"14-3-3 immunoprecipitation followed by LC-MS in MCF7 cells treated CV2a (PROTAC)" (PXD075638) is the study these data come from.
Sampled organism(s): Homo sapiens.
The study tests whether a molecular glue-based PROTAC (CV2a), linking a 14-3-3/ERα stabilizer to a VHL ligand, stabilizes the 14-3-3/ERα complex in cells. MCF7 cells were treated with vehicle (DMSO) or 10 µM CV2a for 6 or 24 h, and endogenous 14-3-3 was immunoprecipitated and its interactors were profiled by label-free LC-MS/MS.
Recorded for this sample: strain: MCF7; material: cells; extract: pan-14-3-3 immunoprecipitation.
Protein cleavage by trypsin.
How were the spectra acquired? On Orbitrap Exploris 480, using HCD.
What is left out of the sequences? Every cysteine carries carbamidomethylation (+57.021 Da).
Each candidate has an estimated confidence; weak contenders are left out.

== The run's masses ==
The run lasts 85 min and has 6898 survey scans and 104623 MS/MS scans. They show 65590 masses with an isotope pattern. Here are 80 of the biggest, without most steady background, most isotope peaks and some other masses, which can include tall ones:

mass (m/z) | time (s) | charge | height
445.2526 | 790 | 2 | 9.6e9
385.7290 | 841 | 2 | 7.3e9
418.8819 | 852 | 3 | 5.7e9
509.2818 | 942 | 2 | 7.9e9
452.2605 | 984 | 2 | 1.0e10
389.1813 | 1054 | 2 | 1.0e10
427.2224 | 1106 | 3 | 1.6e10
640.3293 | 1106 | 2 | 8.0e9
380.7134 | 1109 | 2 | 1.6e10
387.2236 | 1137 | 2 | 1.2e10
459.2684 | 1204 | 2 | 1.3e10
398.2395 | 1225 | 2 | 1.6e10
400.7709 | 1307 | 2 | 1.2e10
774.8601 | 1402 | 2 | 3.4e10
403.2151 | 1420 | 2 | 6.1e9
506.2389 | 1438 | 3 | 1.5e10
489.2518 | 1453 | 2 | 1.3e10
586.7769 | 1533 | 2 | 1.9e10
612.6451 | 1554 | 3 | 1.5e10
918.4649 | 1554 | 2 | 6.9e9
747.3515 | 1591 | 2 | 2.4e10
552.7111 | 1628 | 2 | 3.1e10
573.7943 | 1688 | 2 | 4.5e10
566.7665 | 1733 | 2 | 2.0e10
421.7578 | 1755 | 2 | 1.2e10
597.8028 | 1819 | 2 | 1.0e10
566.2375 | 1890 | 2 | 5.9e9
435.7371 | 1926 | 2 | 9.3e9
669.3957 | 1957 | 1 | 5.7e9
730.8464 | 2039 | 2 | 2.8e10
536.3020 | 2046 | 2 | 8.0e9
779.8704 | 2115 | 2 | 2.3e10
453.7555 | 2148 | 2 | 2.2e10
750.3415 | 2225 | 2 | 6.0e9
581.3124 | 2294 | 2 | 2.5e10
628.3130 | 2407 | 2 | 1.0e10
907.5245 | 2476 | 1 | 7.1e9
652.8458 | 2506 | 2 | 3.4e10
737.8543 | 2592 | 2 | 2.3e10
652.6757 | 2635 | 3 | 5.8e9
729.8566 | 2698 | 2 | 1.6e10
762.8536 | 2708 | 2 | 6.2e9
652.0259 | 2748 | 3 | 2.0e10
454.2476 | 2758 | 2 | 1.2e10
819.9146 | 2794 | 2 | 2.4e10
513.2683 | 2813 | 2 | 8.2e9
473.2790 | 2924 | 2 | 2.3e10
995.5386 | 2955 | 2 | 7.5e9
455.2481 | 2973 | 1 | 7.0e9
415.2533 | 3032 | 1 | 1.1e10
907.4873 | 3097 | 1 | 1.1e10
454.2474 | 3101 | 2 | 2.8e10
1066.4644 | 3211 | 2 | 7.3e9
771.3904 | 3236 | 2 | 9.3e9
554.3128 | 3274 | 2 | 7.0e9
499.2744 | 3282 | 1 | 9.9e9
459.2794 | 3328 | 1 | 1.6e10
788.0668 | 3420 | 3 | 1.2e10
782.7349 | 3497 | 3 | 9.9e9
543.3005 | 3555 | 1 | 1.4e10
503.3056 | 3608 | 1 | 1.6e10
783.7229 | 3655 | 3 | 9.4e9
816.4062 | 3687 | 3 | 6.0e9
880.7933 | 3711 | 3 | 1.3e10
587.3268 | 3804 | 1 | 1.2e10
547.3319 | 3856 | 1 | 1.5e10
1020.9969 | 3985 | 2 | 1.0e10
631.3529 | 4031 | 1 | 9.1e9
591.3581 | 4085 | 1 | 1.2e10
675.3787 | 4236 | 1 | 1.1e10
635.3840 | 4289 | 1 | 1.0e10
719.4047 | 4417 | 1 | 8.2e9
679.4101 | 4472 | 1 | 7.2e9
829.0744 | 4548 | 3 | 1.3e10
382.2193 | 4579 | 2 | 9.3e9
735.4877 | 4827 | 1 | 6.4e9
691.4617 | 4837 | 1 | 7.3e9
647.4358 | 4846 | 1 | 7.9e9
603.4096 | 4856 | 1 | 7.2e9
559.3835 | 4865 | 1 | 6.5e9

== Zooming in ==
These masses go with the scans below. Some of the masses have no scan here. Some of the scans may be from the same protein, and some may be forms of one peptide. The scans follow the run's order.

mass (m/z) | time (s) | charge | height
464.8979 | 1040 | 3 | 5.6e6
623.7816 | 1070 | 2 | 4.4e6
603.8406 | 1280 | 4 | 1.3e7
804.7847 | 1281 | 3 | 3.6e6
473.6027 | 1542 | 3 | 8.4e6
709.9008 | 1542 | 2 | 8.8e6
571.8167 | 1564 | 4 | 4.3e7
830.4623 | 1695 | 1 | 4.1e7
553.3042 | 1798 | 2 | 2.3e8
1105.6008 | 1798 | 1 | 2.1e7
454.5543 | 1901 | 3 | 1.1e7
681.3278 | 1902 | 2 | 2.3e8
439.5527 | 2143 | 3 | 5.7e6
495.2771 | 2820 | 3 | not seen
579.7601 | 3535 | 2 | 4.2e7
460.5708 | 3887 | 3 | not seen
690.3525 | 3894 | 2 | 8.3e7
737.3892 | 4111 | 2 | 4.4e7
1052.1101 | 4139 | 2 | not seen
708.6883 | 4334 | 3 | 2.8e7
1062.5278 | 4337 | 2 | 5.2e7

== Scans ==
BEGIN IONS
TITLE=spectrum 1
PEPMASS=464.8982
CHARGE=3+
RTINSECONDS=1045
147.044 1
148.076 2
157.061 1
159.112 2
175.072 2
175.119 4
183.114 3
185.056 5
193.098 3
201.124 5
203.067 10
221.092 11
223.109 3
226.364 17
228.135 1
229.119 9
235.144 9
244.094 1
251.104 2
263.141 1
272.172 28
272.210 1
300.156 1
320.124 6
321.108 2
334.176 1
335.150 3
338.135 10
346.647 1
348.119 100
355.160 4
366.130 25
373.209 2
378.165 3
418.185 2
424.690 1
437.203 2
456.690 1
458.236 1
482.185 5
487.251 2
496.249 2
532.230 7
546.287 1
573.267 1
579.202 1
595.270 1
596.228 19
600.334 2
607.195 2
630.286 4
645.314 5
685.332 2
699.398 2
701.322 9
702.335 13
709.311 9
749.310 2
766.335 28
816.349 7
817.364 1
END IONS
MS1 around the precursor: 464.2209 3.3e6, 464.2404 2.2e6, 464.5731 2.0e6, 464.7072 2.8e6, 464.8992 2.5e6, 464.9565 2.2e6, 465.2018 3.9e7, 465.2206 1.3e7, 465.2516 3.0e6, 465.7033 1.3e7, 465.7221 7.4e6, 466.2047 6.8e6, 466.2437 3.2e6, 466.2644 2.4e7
Candidate: unassigned
Seems to contain ions of: LDAGDADPR, 2+, precursor 465.22. Ions: y_1 175.119, b_2 229.119, y_2 272.172, b_3 300.156, y_4 458.236, y_5 573.267, y_6 630.286, y_7 701.322, y_8 816.349

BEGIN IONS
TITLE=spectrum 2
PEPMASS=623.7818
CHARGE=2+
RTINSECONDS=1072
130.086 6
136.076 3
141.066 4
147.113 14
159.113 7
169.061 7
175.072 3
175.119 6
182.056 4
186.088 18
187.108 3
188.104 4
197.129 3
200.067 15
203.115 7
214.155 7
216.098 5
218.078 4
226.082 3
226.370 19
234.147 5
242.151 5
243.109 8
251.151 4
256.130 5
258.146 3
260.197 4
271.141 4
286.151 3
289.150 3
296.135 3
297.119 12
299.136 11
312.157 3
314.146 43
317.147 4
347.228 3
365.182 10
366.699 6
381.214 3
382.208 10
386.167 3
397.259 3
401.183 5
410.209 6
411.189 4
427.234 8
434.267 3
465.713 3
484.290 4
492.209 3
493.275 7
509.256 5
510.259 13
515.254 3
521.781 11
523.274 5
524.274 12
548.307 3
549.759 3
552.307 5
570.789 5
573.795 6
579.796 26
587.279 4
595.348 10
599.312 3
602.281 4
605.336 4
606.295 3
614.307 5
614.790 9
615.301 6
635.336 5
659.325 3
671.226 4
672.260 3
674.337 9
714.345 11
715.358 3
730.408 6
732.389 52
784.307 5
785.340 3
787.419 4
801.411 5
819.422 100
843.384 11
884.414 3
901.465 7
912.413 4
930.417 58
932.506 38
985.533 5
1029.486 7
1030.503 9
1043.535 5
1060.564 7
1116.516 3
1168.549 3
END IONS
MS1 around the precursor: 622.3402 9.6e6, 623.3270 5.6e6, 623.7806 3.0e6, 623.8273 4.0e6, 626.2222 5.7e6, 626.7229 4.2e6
Candidate: (carb)-SSVSEDDSHLK (confidence 0.85)
Matched peaks: {"y_1": 147.113, "y_2": 260.197, "y_3": 397.259, "y_4": 484.290, "y_5": 599.312, "y_6": 714.345, "y_7": 843.384, "y_8": 930.417, "y_8²⁺": 465.713, "y_9": 1029.486, "y_9²⁺": 515.254, "y_10": 1116.516, "b_2": 218.078, "b_3": 317.147, "y_1-NH3": 130.086, "y_8-H2O": 912.413, "y_10-H2O²⁺": 549.759, "b_2-H2O": 200.067, "b_3-H2O": 299.136, "b_4-H2O": 386.167, "a_3": 289.150}

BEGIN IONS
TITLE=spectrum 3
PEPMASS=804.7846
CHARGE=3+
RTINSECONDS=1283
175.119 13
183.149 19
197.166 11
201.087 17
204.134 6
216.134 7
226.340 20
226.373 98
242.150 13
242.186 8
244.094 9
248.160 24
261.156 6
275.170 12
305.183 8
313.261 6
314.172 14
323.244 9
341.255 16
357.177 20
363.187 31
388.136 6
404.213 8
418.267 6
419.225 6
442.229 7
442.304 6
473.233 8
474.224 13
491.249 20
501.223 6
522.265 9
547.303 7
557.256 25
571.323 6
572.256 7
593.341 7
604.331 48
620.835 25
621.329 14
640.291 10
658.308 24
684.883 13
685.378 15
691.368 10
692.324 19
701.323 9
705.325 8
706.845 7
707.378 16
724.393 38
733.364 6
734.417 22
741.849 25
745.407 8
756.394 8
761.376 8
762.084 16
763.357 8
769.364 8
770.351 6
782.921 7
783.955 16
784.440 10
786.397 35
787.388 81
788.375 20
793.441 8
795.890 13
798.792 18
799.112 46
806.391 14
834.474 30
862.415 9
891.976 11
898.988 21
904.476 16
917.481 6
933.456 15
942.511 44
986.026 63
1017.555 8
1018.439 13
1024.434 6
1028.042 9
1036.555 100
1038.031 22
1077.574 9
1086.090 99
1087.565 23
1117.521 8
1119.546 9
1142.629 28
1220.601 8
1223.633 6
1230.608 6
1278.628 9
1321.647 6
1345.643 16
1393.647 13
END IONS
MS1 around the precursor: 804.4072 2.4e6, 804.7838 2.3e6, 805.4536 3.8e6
Candidate: KIVTSSETVVKPMTRPQAVNAR (confidence 0.99)
Matched peaks: {"y_1": 175.119, "y_11²⁺": 620.835, "y_12²⁺": 684.883, "y_13²⁺": 734.417, "y_14²⁺": 783.955, "y_15²⁺": 834.474, "y_16²⁺": 898.988, "y_17²⁺": 942.511, "y_18²⁺": 986.026, "y_19²⁺": 1036.555, "y_19³⁺": 691.368, "y_20²⁺": 1086.090, "y_20³⁺": 724.393, "y_21²⁺": 1142.629, "y_21³⁺": 762.084, "b_2": 242.186, "b_3": 341.255, "b_4": 442.304, "b_7": 745.407, "y_11-NH3": 1223.633, "y_19-NH3²⁺": 1028.042, "y_20-NH3²⁺": 1077.574, "b_3-H2O": 323.244, "a_3": 313.261, "precursor-H2O³⁺": 798.792, "precursor-NH3³⁺": 799.112, "y_12²⁺ M+1": 685.378}

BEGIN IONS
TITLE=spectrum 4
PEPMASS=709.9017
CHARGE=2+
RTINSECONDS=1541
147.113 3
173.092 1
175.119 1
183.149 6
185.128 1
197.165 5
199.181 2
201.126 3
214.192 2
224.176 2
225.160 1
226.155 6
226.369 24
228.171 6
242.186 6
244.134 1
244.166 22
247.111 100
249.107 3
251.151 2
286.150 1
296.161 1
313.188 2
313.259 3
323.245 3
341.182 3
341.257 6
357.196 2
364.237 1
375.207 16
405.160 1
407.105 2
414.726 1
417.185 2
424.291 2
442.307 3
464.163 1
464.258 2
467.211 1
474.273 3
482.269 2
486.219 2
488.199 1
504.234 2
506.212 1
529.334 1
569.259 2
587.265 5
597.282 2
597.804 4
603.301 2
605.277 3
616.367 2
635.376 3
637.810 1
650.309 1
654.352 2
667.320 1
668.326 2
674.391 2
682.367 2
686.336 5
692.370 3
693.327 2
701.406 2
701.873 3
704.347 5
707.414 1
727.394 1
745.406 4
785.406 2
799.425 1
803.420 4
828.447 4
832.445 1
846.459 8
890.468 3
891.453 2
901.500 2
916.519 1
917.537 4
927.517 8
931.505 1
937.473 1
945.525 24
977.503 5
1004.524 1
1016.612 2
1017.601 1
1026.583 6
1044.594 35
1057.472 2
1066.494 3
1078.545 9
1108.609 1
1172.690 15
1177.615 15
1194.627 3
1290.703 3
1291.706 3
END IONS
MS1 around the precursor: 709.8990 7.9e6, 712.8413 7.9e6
Relative to scan 3, the neutral mass is about 993.54 Da lighter. Recurring here: scan 3's b_2, b_3, b_4 and b_7.
Candidate: KIVTSSETVVKPM (confidence 0.99)
Matched peaks: {"y_2": 247.111, "y_3": 375.207, "y_4": 474.273, "y_6": 674.391, "y_8": 890.468, "y_9": 977.503, "y_10": 1078.545, "y_11": 1177.615, "y_12": 1290.703, "b_2": 242.186, "b_3": 341.257, "b_4": 442.307, "b_5": 529.334, "b_6": 616.367, "b_7": 745.406, "b_8": 846.459, "b_9": 945.525, "b_10": 1044.594, "b_11": 1172.690, "b_12²⁺": 635.376, "y_3-H2O": 357.196, "b_2-H2O": 224.176, "b_2-NH3": 225.160, "b_3-H2O": 323.245, "b_4-H2O": 424.291, "b_7-H2O": 727.394, "b_8-H2O": 828.447, "b_8-H2O²⁺": 414.726, "b_9-H2O": 927.517, "b_9-H2O²⁺": 464.258, "b_10-H2O": 1026.583, "a_2": 214.192, "a_3": 313.259, "a_9": 917.537, "int. VT": 201.126, "int. KP": 226.155, "int. VK": 228.171, "int. TSSE": 405.160, "y_12 M+1": 1291.706}

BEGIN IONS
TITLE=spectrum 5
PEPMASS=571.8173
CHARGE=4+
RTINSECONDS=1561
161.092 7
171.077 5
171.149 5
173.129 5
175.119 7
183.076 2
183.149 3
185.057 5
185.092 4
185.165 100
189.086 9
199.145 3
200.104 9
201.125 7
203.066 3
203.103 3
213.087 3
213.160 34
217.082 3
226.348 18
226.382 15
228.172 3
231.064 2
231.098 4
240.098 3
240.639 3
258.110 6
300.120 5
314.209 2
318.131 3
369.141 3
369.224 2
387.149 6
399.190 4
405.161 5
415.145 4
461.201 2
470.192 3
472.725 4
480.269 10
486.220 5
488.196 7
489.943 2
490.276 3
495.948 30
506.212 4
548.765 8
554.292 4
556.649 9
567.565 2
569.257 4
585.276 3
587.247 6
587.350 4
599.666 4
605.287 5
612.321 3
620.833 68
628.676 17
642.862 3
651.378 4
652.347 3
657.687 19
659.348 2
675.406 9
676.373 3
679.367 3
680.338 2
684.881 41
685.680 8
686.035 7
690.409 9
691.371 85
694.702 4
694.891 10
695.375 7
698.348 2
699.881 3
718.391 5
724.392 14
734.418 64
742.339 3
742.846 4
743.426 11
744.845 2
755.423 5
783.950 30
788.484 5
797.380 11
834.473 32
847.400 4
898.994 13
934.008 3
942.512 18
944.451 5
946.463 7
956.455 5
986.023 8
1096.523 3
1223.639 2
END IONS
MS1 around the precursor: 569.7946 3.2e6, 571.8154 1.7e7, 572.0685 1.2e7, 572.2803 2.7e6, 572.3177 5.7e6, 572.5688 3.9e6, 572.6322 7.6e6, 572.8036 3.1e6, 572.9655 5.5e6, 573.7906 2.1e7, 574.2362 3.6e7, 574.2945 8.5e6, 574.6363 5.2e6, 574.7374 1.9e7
Compared with scan 3, the neutral mass is about 128.09 Da lighter. Shared peaks include that scan's y_13²⁺, y_14²⁺, y_15²⁺, y_16²⁺, y_17²⁺, y_18²⁺, y_19³⁺ and y_20³⁺. Moved by the same mass: scan 3's b_3 to 213.160 (b_2 here), b_4 to 314.209 (b_3 here).
Candidate: IVTSSETVVKPMTRPQAVNAR (confidence 0.99)
Matched peaks: {"y_1": 175.119, "y_7": 755.423, "y_11²⁺": 620.833, "y_12²⁺": 684.881, "y_13²⁺": 734.418, "y_13³⁺": 489.943, "y_14²⁺": 783.950, "y_15²⁺": 834.473, "y_15³⁺": 556.649, "y_16²⁺": 898.994, "y_16³⁺": 599.666, "y_17²⁺": 942.512, "y_17³⁺": 628.676, "y_18²⁺": 986.023, "y_18³⁺": 657.687, "y_19³⁺": 691.371, "y_20³⁺": 724.392, "b_2": 213.160, "b_3": 314.209, "y_11-NH3": 1223.639, "y_11-NH3²⁺": 612.321, "y_12-NH3²⁺": 676.373, "a_2": 185.165, "precursor-NH3⁴⁺": 567.565, "int. TS-CO": 161.092, "int. TS-H2O": 171.077, "int. VV-CO": 171.149, "int. VT-CO": 173.129, "int. TS": 189.086, "int. VV": 199.145, "int. QA": 200.104, "int. VT": 201.125, "int. ET-CO": 203.103, "int. ET-H2O": 213.087, "int. SE": 217.082, "int. VK": 228.172, "int. ET": 231.098, "int. SET-H2O": 300.120, "int. SET": 318.131, "int. TSSE": 405.161, "y_13³⁺ M+1": 490.276}

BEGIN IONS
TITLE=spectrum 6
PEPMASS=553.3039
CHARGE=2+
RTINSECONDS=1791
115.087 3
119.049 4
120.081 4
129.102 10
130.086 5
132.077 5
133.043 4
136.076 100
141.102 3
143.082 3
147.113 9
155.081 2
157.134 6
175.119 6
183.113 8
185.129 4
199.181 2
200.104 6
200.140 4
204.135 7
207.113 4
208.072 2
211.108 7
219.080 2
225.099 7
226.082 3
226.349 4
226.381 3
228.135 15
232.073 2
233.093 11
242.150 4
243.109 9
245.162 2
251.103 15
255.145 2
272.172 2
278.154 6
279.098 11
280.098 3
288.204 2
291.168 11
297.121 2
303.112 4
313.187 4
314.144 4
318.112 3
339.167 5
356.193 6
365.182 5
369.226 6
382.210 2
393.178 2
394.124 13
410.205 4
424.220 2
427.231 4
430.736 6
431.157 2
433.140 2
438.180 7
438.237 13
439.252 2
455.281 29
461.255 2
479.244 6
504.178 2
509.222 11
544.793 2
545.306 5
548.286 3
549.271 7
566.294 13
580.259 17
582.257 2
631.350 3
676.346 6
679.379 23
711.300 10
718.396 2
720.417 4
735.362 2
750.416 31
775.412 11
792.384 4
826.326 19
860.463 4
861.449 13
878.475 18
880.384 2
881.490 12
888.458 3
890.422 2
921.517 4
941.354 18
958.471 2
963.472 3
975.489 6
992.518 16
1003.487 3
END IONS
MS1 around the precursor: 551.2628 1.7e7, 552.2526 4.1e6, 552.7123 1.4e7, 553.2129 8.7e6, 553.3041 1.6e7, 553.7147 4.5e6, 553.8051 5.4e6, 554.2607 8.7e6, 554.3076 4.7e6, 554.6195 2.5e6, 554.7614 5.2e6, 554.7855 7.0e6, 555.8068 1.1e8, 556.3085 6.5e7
Candidate: INQALQFSGK (confidence 0.99)
Matched peaks: {"y_1": 147.113, "y_2": 204.135, "y_3": 291.168, "y_4": 438.237, "y_5": 566.294, "y_6": 679.379, "y_7": 750.416, "y_8": 878.475, "y_9": 992.518, "b_2": 228.135, "b_3": 356.193, "b_4": 427.231, "y_1-H2O": 129.102, "y_1-NH3": 130.086, "y_5-H2O": 548.286, "y_5-NH3": 549.271, "y_8-H2O": 860.463, "y_8-NH3": 861.449, "y_8-H2O²⁺": 430.736, "y_9-NH3": 975.489, "b_2-NH3": 211.108, "b_3-NH3": 339.167, "b_4-NH3": 410.205, "a_2": 200.140, "precursor-NH3²⁺": 544.793, "int. QAL": 313.187, "int. NQA": 314.144, "Imm-F": 120.081}
Looks chimeric with: YDDMAACMK, 2+, precursor 552.71. Ions: y_2 278.154, b_2 279.098, b_3 394.124, y_4 509.222, y_5 580.259, y_6 711.300, y_7 826.326, y_8 941.354

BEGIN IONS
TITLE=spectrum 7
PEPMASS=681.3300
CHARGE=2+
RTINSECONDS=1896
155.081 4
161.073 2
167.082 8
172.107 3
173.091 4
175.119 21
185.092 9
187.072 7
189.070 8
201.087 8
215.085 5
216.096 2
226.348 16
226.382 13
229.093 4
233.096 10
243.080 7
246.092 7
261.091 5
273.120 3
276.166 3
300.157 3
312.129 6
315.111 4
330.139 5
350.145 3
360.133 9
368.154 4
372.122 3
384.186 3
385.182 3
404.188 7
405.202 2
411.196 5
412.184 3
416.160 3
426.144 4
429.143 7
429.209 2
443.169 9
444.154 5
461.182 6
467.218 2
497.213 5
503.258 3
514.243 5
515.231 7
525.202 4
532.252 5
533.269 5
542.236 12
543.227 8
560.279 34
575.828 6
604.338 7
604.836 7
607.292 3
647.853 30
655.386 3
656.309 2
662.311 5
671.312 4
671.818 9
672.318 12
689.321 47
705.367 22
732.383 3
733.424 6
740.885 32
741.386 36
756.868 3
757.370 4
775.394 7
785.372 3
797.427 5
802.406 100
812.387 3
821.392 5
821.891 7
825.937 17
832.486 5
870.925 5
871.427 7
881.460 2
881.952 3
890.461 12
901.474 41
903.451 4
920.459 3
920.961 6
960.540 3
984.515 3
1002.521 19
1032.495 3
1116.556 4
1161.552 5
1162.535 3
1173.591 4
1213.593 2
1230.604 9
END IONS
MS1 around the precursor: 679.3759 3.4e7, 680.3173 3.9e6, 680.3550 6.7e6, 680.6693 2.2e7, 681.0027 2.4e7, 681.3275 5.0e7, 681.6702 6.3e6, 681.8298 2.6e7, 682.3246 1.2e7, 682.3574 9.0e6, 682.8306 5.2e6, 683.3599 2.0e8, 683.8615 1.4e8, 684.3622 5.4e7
Candidate: MGGNTVIEGVNDR (confidence 0.99)
Matched peaks: {"y_1": 175.119, "y_3": 404.188, "y_4": 503.258, "y_5": 560.279, "y_6": 689.321, "y_7": 802.406, "y_8": 901.474, "y_9": 1002.521, "y_10": 1116.556, "y_11": 1173.591, "y_12": 1230.604, "b_2": 189.070, "b_3": 246.092, "b_4": 360.133, "b_5": 461.182, "y_2-NH3": 273.120, "y_6-H2O": 671.312, "y_7-NH3": 785.372, "y_9-H2O": 984.515, "y_12-NH3²⁺": 607.292, "b_5-H2O": 443.169, "b_5-NH3": 444.154, "b_6-H2O": 542.236, "b_6-NH3": 543.227, "b_7-NH3": 656.309, "a_2": 161.073, "precursor-H2O²⁺": 672.318, "int. EG": 187.072, "int. NT": 216.096, "int. GGN": 229.093, "int. IEG": 300.157, "int. GGNT": 330.139}

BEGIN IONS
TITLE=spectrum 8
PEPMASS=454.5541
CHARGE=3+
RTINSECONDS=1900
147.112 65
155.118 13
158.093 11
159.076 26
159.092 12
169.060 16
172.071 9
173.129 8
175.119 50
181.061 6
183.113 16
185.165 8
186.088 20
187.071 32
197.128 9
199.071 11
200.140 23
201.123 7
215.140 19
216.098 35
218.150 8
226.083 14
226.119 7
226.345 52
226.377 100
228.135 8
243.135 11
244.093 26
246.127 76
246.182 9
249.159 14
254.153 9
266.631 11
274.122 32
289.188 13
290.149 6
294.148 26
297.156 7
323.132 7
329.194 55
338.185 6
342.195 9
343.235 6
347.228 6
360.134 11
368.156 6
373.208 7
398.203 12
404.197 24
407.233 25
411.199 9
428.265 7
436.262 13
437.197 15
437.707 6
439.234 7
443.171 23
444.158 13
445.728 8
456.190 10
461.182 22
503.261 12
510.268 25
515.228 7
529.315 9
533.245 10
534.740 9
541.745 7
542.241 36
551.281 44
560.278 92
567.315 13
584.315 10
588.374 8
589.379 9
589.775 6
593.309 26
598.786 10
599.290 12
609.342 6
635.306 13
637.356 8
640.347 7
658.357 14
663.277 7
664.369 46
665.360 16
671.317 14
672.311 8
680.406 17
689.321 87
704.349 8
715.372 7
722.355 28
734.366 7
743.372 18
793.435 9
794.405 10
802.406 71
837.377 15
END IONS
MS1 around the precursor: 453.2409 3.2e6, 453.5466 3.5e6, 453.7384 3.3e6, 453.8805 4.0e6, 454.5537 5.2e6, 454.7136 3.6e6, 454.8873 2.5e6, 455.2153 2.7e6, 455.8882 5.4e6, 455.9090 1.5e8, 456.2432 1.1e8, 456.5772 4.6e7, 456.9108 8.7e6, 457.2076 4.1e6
Same neutral mass as scan 7, in a different charge state and at about the same time. Shared peaks include that scan's b_4, b_5, y_1, y_4, y_5, y_6 and y_7.
Candidate: MGGNTVIEGVNDR (confidence 0.99)
Matched peaks: {"y_1": 175.119, "y_2": 290.149, "y_4": 503.261, "y_5": 560.278, "y_6": 689.321, "y_7": 802.406, "b_4": 360.134, "b_5": 461.182, "y_1-NH3": 158.093, "y_6-H2O": 671.317, "b_5-H2O": 443.171, "b_5-NH3": 444.158, "b_6-H2O": 542.241}
Looks chimeric with: ADEWLM(ox)K, 2+, precursor 454.71. Ions: y_1 147.112, b_2 187.071, y_2 294.148, y_3 407.233, y_4 593.309, y_5 722.355, y_6 837.377

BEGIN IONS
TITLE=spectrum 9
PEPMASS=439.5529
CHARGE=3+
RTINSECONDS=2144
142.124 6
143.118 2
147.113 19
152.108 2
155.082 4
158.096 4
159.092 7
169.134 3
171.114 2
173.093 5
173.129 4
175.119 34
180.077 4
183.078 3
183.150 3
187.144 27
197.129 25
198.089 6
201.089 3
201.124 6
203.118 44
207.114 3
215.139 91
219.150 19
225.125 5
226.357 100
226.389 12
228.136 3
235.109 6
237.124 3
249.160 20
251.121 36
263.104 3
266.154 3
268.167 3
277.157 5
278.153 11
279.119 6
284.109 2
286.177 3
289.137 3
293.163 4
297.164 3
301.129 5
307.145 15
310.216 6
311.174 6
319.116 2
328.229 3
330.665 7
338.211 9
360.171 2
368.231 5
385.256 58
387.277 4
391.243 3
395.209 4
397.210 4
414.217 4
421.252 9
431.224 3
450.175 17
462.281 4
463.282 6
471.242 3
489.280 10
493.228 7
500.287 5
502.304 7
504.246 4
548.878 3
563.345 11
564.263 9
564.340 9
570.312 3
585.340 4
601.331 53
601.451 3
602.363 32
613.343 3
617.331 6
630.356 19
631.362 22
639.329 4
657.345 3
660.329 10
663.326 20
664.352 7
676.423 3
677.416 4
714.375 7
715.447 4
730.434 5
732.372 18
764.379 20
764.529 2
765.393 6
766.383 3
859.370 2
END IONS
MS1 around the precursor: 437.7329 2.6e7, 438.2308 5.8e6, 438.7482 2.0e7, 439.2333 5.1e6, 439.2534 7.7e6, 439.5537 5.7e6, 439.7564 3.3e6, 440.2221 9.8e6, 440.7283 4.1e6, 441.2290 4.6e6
Candidate: YHLGVSPLCDR (confidence 0.90)
Matched peaks: {"y_1": 175.119, "y_3": 450.175, "y_5": 660.329, "y_5²⁺": 330.665, "b_2": 301.129, "b_3": 414.217, "b_4": 471.242, "b_5": 570.312, "b_6": 657.345, "y_1-NH3": 158.096, "b_6-H2O": 639.329}

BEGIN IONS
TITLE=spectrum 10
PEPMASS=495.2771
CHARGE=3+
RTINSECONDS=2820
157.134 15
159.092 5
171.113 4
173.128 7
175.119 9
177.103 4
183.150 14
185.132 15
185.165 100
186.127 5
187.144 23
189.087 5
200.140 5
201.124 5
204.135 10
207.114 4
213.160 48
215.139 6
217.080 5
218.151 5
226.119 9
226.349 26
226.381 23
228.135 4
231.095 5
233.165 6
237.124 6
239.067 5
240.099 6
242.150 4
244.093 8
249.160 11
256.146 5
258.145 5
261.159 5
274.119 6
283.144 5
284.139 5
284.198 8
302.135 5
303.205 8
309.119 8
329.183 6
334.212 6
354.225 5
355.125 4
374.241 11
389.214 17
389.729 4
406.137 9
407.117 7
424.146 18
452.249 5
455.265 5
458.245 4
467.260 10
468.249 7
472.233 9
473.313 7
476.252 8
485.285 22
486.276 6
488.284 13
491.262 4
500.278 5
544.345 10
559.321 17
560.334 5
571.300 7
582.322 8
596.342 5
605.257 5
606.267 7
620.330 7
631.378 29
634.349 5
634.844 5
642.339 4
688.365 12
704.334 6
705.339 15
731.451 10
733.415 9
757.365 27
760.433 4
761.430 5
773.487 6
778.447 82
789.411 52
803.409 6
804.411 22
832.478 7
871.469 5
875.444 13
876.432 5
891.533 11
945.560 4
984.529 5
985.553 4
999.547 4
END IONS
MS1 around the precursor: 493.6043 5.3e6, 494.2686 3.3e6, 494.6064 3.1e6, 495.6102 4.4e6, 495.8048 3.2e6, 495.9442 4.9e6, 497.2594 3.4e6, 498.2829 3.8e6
Candidate: VLASNPITEAVGNAK (confidence 0.99)
Matched peaks: {"y_2": 218.151, "y_4": 389.214, "y_5": 488.284, "y_6": 559.321, "y_7": 688.365, "y_8": 789.411, "y_10": 999.547, "y_10²⁺": 500.278, "b_2": 213.160, "b_3": 284.198, "b_6": 582.322, "y_2-H2O": 200.140, "y_2-NH3": 201.124, "b_5-H2O": 467.260, "b_5-NH3": 468.249, "b_8-H2O": 778.447, "a_2": 185.165, "int. AVG": 228.135, "int. TEA": 302.135}
Looks chimeric with: YLYTLVITDKEK, 3+, precursor 495.95. Ions: y_5 620.330, y_6 733.415, y_7 832.478, y_8 945.560

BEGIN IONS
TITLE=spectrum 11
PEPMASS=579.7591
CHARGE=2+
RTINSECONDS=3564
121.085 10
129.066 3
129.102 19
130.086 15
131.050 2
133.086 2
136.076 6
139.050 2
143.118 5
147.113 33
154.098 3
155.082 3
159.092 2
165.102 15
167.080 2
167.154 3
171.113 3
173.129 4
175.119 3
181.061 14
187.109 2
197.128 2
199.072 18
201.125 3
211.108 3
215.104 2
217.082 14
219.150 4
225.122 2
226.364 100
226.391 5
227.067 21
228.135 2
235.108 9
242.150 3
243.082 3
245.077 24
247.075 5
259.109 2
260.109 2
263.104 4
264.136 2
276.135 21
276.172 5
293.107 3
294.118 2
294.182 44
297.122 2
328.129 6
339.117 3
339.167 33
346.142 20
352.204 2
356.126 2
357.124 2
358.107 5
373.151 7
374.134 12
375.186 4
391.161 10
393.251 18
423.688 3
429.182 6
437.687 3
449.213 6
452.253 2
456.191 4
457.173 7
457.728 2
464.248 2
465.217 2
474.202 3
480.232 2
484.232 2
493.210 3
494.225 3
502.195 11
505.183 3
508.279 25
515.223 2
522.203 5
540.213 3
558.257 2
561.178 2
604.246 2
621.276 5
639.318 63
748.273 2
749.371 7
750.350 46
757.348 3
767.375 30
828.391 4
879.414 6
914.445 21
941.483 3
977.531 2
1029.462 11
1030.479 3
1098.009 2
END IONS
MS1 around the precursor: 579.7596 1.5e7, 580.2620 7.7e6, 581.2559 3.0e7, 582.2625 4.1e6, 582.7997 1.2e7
Candidate: EDFQMDVFK (confidence 0.99)
Matched peaks: {"y_1": 147.113, "y_2": 294.182, "y_3": 393.251, "y_4": 508.279, "y_5": 639.318, "y_6": 767.375, "y_7": 914.445, "y_7²⁺": 457.728, "b_2": 245.077, "y_1-H2O": 129.102, "y_1-NH3": 130.086, "y_2-H2O": 276.172, "y_6-H2O": 749.371, "y_6-NH3": 750.350, "y_6-H2O²⁺": 375.186, "y_7-NH3²⁺": 449.213, "b_2-H2O": 227.067, "b_3-H2O": 374.134, "b_4-H2O": 502.195, "a_2": 217.082, "int. DV-CO": 187.109, "int. DV": 215.104, "int. DF-CO": 235.108, "int. MD": 247.075, "int. QM": 260.109, "int. DF": 263.104, "int. FQ": 276.135, "int. MDV": 346.142, "int. DFQ": 391.161, "int. QMDV": 474.202, "int. MDVF": 493.210, "int. DFQM": 522.203}

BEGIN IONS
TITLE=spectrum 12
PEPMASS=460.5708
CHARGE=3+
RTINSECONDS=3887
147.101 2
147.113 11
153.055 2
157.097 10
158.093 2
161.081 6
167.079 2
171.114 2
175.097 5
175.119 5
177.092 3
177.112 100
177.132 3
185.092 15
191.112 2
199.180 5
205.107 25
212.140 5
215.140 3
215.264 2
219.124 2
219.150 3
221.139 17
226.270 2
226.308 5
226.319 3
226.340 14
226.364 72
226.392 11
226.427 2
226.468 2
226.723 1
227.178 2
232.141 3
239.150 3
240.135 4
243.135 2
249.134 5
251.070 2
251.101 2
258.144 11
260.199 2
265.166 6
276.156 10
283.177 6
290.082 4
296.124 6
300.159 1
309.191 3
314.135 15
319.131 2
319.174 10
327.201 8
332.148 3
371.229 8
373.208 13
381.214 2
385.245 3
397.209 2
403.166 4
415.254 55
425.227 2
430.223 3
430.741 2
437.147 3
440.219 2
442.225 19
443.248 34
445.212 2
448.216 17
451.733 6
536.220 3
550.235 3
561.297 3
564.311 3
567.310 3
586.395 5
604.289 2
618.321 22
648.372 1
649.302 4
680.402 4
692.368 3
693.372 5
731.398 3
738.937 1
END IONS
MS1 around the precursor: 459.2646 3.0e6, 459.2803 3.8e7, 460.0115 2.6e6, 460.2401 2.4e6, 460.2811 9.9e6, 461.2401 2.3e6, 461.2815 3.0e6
Candidate: VFCELLGLESGR (confidence 0.90)
Matched peaks: {"y_1": 175.119, "y_2": 232.141, "y_3": 319.174, "y_4": 448.216, "y_5": 561.297, "y_6": 618.321, "y_7": 731.398, "b_4": 536.220, "b_5": 649.302, "y_1-NH3": 158.093, "a_2": 219.150}

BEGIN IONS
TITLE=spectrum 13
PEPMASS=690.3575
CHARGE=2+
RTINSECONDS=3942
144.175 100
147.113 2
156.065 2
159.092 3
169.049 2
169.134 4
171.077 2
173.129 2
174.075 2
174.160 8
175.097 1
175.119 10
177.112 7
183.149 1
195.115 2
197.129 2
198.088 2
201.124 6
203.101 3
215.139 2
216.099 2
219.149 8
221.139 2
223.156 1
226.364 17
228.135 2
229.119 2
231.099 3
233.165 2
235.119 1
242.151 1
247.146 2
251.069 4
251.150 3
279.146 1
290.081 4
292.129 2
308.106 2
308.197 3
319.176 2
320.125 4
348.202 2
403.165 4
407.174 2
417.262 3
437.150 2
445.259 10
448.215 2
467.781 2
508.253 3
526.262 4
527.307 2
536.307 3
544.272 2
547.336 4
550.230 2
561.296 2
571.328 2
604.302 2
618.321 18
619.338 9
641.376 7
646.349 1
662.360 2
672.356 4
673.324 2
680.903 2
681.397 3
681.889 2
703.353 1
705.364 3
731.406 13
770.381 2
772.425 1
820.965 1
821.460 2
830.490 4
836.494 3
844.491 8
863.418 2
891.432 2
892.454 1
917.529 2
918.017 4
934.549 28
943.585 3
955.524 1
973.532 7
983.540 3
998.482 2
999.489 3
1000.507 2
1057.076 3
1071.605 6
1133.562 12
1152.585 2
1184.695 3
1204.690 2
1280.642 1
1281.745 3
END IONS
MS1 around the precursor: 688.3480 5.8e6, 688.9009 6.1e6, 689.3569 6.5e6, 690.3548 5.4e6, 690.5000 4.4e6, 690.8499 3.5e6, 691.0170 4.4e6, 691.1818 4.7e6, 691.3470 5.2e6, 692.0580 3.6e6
The same neutral mass as scan 12, in a different charge state. Recurring here: that scan's y_1, y_3, y_4, y_5, y_6 and y_7.
Candidate: VFCELLGLESGR (confidence 0.90)
Matched peaks: {"y_1": 175.119, "y_3": 319.176, "y_4": 448.215, "y_5": 561.296, "y_6": 618.321, "y_7": 731.406, "y_8": 844.491, "y_9": 973.532, "y_10": 1133.562, "y_11": 1280.642, "b_2": 247.146, "b_3": 407.174, "y_5-NH3": 544.272, "y_9-H2O": 955.524, "a_2": 219.149}

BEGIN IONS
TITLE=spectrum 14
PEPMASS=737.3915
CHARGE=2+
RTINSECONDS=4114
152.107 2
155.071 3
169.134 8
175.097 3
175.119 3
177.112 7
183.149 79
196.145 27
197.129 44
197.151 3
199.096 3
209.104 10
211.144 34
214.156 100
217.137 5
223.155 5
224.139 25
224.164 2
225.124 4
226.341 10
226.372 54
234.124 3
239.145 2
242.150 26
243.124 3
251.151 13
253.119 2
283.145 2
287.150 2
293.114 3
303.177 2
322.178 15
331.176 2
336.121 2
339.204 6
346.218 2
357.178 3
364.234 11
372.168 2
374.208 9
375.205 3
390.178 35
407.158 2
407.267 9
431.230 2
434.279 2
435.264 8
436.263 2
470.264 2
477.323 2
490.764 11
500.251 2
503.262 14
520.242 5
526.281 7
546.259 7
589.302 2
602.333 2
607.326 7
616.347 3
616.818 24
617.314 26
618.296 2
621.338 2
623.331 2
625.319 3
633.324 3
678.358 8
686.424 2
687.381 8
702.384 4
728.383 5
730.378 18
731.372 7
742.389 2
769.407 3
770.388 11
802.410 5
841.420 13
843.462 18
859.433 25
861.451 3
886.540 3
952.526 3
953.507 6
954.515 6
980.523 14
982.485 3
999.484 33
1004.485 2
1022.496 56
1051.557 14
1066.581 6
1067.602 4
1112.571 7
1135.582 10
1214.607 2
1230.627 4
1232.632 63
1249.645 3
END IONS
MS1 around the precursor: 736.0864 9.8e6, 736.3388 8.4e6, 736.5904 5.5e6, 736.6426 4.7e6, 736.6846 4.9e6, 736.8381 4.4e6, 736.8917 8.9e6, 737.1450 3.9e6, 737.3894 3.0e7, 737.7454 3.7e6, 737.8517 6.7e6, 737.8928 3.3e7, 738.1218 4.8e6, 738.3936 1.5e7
Candidate: QLPIYGDAIIHAY (confidence 0.99)
Matched peaks: {"y_2": 253.119, "y_3": 390.178, "y_4": 503.262, "y_5": 616.347, "y_6": 687.381, "y_7": 802.410, "y_8": 859.433, "y_9": 1022.496, "y_10": 1135.582, "y_11": 1232.632, "y_11²⁺": 616.818, "b_2": 242.150, "b_3": 339.204, "y_3-H2O": 372.168, "y_9-H2O": 1004.485, "b_2-H2O": 224.139, "b_2-NH3": 225.124, "b_3-NH3": 322.178, "b_4-H2O": 434.279, "b_4-NH3": 435.264, "b_9-H2O": 953.507, "b_11-H2O²⁺": 602.333, "a_2": 214.156, "precursor-H2O²⁺": 728.383, "int. LP-CO": 183.149, "int. HA": 209.104, "int. LP": 211.144, "int. IH-CO": 223.155, "int. IH": 251.151, "int. YGD": 336.121, "int. GDAI": 357.178, "int. IIH": 364.234, "int. PIY": 374.208, "int. YGDA": 407.158, "int. PIYG": 431.230, "int. PIYGD": 546.259, "b_9-H2O M+1": 954.515}

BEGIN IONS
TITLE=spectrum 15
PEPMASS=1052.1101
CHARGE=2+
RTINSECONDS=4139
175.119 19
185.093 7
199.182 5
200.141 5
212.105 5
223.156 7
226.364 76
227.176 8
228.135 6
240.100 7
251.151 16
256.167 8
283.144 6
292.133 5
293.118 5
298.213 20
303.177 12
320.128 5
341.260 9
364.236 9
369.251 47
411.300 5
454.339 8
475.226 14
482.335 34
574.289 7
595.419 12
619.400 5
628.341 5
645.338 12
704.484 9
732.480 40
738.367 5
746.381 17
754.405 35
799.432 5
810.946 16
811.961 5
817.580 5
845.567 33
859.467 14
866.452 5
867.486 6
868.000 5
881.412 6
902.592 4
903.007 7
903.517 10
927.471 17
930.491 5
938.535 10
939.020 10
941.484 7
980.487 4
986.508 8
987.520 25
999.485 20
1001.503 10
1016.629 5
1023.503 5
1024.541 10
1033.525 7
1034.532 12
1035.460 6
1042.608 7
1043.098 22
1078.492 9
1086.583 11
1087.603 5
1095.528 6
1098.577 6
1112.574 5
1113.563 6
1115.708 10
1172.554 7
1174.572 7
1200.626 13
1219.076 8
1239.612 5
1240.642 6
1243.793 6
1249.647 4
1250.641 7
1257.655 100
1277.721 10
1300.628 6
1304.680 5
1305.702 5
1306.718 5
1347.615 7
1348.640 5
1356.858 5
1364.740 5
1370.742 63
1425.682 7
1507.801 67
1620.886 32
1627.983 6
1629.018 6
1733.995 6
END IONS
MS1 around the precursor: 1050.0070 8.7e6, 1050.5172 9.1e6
Candidate: ILAAILHLGNVQITAVGNER isolated at M+1 (confidence 0.99)
Matched peaks: {"y_1": 175.119, "y_4": 475.226, "y_5": 574.289, "y_6": 645.338, "y_7": 746.381, "y_8": 859.467, "y_9": 987.520, "y_10": 1086.583, "y_11": 1200.626, "y_12": 1257.655, "y_13": 1370.742, "y_14": 1507.801, "y_14²⁺": 754.405, "y_15": 1620.886, "y_15²⁺": 810.946, "y_16²⁺": 867.486, "y_17²⁺": 903.007, "y_18²⁺": 938.535, "b_2": 227.176, "b_3": 298.213, "b_4": 369.251, "b_5": 482.335, "b_6": 595.419, "b_7": 732.480, "b_8": 845.567, "b_9": 902.592, "b_10": 1016.629, "b_11": 1115.708, "b_16": 1627.983, "y_12-NH3": 1240.642, "a_2": 199.182, "a_5": 454.339, "a_7": 704.484, "precursor-H2O²⁺": 1042.608, "precursor-NH3²⁺": 1043.098, "int. VQ-CO": 200.141, "int. LH-CO": 223.156, "int. VQ": 228.135, "int. LH": 251.151, "int. LAA": 256.167, "int. ILH": 364.236}

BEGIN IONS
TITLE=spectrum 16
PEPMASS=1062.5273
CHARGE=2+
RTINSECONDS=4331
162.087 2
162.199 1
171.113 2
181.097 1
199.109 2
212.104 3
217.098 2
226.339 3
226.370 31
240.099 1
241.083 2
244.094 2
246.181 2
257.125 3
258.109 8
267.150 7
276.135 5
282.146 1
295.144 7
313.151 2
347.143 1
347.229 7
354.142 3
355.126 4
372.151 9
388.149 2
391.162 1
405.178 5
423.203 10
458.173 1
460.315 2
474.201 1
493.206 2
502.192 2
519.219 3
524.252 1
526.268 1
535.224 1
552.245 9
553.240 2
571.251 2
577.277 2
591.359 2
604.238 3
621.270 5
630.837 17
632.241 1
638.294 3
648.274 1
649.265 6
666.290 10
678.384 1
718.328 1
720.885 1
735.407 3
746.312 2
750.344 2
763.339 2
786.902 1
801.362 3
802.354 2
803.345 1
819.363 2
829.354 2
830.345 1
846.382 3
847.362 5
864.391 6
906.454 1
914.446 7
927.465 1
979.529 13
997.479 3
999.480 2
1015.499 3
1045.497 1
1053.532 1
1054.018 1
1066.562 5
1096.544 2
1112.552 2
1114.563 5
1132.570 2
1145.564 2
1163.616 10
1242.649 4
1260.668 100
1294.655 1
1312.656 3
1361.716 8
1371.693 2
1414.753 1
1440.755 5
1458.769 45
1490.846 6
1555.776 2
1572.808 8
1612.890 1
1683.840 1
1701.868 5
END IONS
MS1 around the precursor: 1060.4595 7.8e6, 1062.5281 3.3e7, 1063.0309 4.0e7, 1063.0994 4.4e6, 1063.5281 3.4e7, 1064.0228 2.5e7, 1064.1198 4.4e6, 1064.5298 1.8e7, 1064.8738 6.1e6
Candidate: FFQENPTPPSPFGSMITVK (confidence 0.99)
Matched peaks: {"y_2": 246.181, "y_3": 347.229, "y_4": 460.315, "y_5": 591.359, "y_6": 678.384, "y_7": 735.407, "y_9": 979.529, "y_10": 1066.562, "y_11": 1163.616, "y_12": 1260.668, "y_12²⁺": 630.837, "y_13": 1361.716, "y_14": 1458.769, "y_15": 1572.808, "y_15²⁺": 786.902, "y_16": 1701.868, "b_2": 295.144, "b_3": 423.203, "b_4": 552.245, "b_5": 666.290, "b_6": 763.339, "b_7": 864.391, "y_12-H2O": 1242.649, "y_14-H2O": 1440.755, "y_14-H2O²⁺": 720.885, "y_15-NH3": 1555.776, "y_16-H2O": 1683.840, "y_17-H2O²⁺": 906.454, "b_4-NH3": 535.224, "b_5-H2O": 648.274, "b_5-NH3": 649.265, "b_6-NH3": 746.312, "b_7-H2O": 846.382, "b_7-NH3": 847.362, "a_2": 267.150, "a_4": 524.252, "a_5": 638.294, "precursor-H2O²⁺": 1053.532, "precursor-NH3²⁺": 1054.018, "int. PT-CO": 171.113, "int. PT-H2O": 181.097, "int. PT": 199.109, "int. NP": 212.104, "int. QE-H2O": 240.099, "int. EN": 244.094, "int. QE": 258.109, "int. FQ": 276.135, "int. PPS": 282.146, "int. NPT": 313.151, "int. QEN-H2O": 354.142, "int. QEN": 372.151, "int. FQE": 405.178, "int. FQEN": 519.219, "int. PPSPF": 526.268}

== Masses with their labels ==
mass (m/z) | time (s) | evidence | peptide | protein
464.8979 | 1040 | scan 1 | unknown | -
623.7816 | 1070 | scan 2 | (carb)-SSVSEDDSHLK | MYO5C
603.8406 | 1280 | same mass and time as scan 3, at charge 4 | KIVTSSETVVKPMTRPQAVNAR | MYO5C
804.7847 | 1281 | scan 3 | KIVTSSETVVKPMTRPQAVNAR | MYO5C
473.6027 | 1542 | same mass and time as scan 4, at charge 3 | KIVTSSETVVKPM | MYO5C
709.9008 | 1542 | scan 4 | KIVTSSETVVKPM | MYO5C
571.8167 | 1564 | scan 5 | IVTSSETVVKPMTRPQAVNAR | MYO5C
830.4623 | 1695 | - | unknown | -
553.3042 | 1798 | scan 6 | INQALQFSGK | MYO5C
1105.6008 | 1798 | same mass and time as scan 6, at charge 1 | INQALQFSGK | MYO5C
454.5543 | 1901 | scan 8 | MGGNTVIEGVNDR | MYO5C
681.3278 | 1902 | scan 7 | MGGNTVIEGVNDR | MYO5C
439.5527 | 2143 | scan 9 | YHLGVSPLCDR | PDE7A
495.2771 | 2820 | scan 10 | VLASNPITEAVGNAK | MYO5C
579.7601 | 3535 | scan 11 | EDFQMDVFK | MYO5C
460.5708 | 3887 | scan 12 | VFCELLGLESGR | MYO5C
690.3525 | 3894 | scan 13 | VFCELLGLESGR | MYO5C
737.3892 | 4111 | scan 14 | QLPIYGDAIIHAY | MYO5C
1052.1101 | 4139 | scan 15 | ILAAILHLGNVQITAVGNER isolated at M+1 | MYO5C
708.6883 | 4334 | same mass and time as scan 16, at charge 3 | FFQENPTPPSPFGSMITVK | MYO5C
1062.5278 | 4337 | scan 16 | FFQENPTPPSPFGSMITVK | MYO5C

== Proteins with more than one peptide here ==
- Scans 2, 3, 4, 5, 6, 7, 8, 10, 11, 12, 13, 14, 15 and 16: 12 peptides of Unconventional myosin-Vc (MYO5C, Q9NQX4). These scans cover residues 113-125, 194-208, 288-300, 317-368, 377-398, 417-426 and 589-607 of its 1742 residues.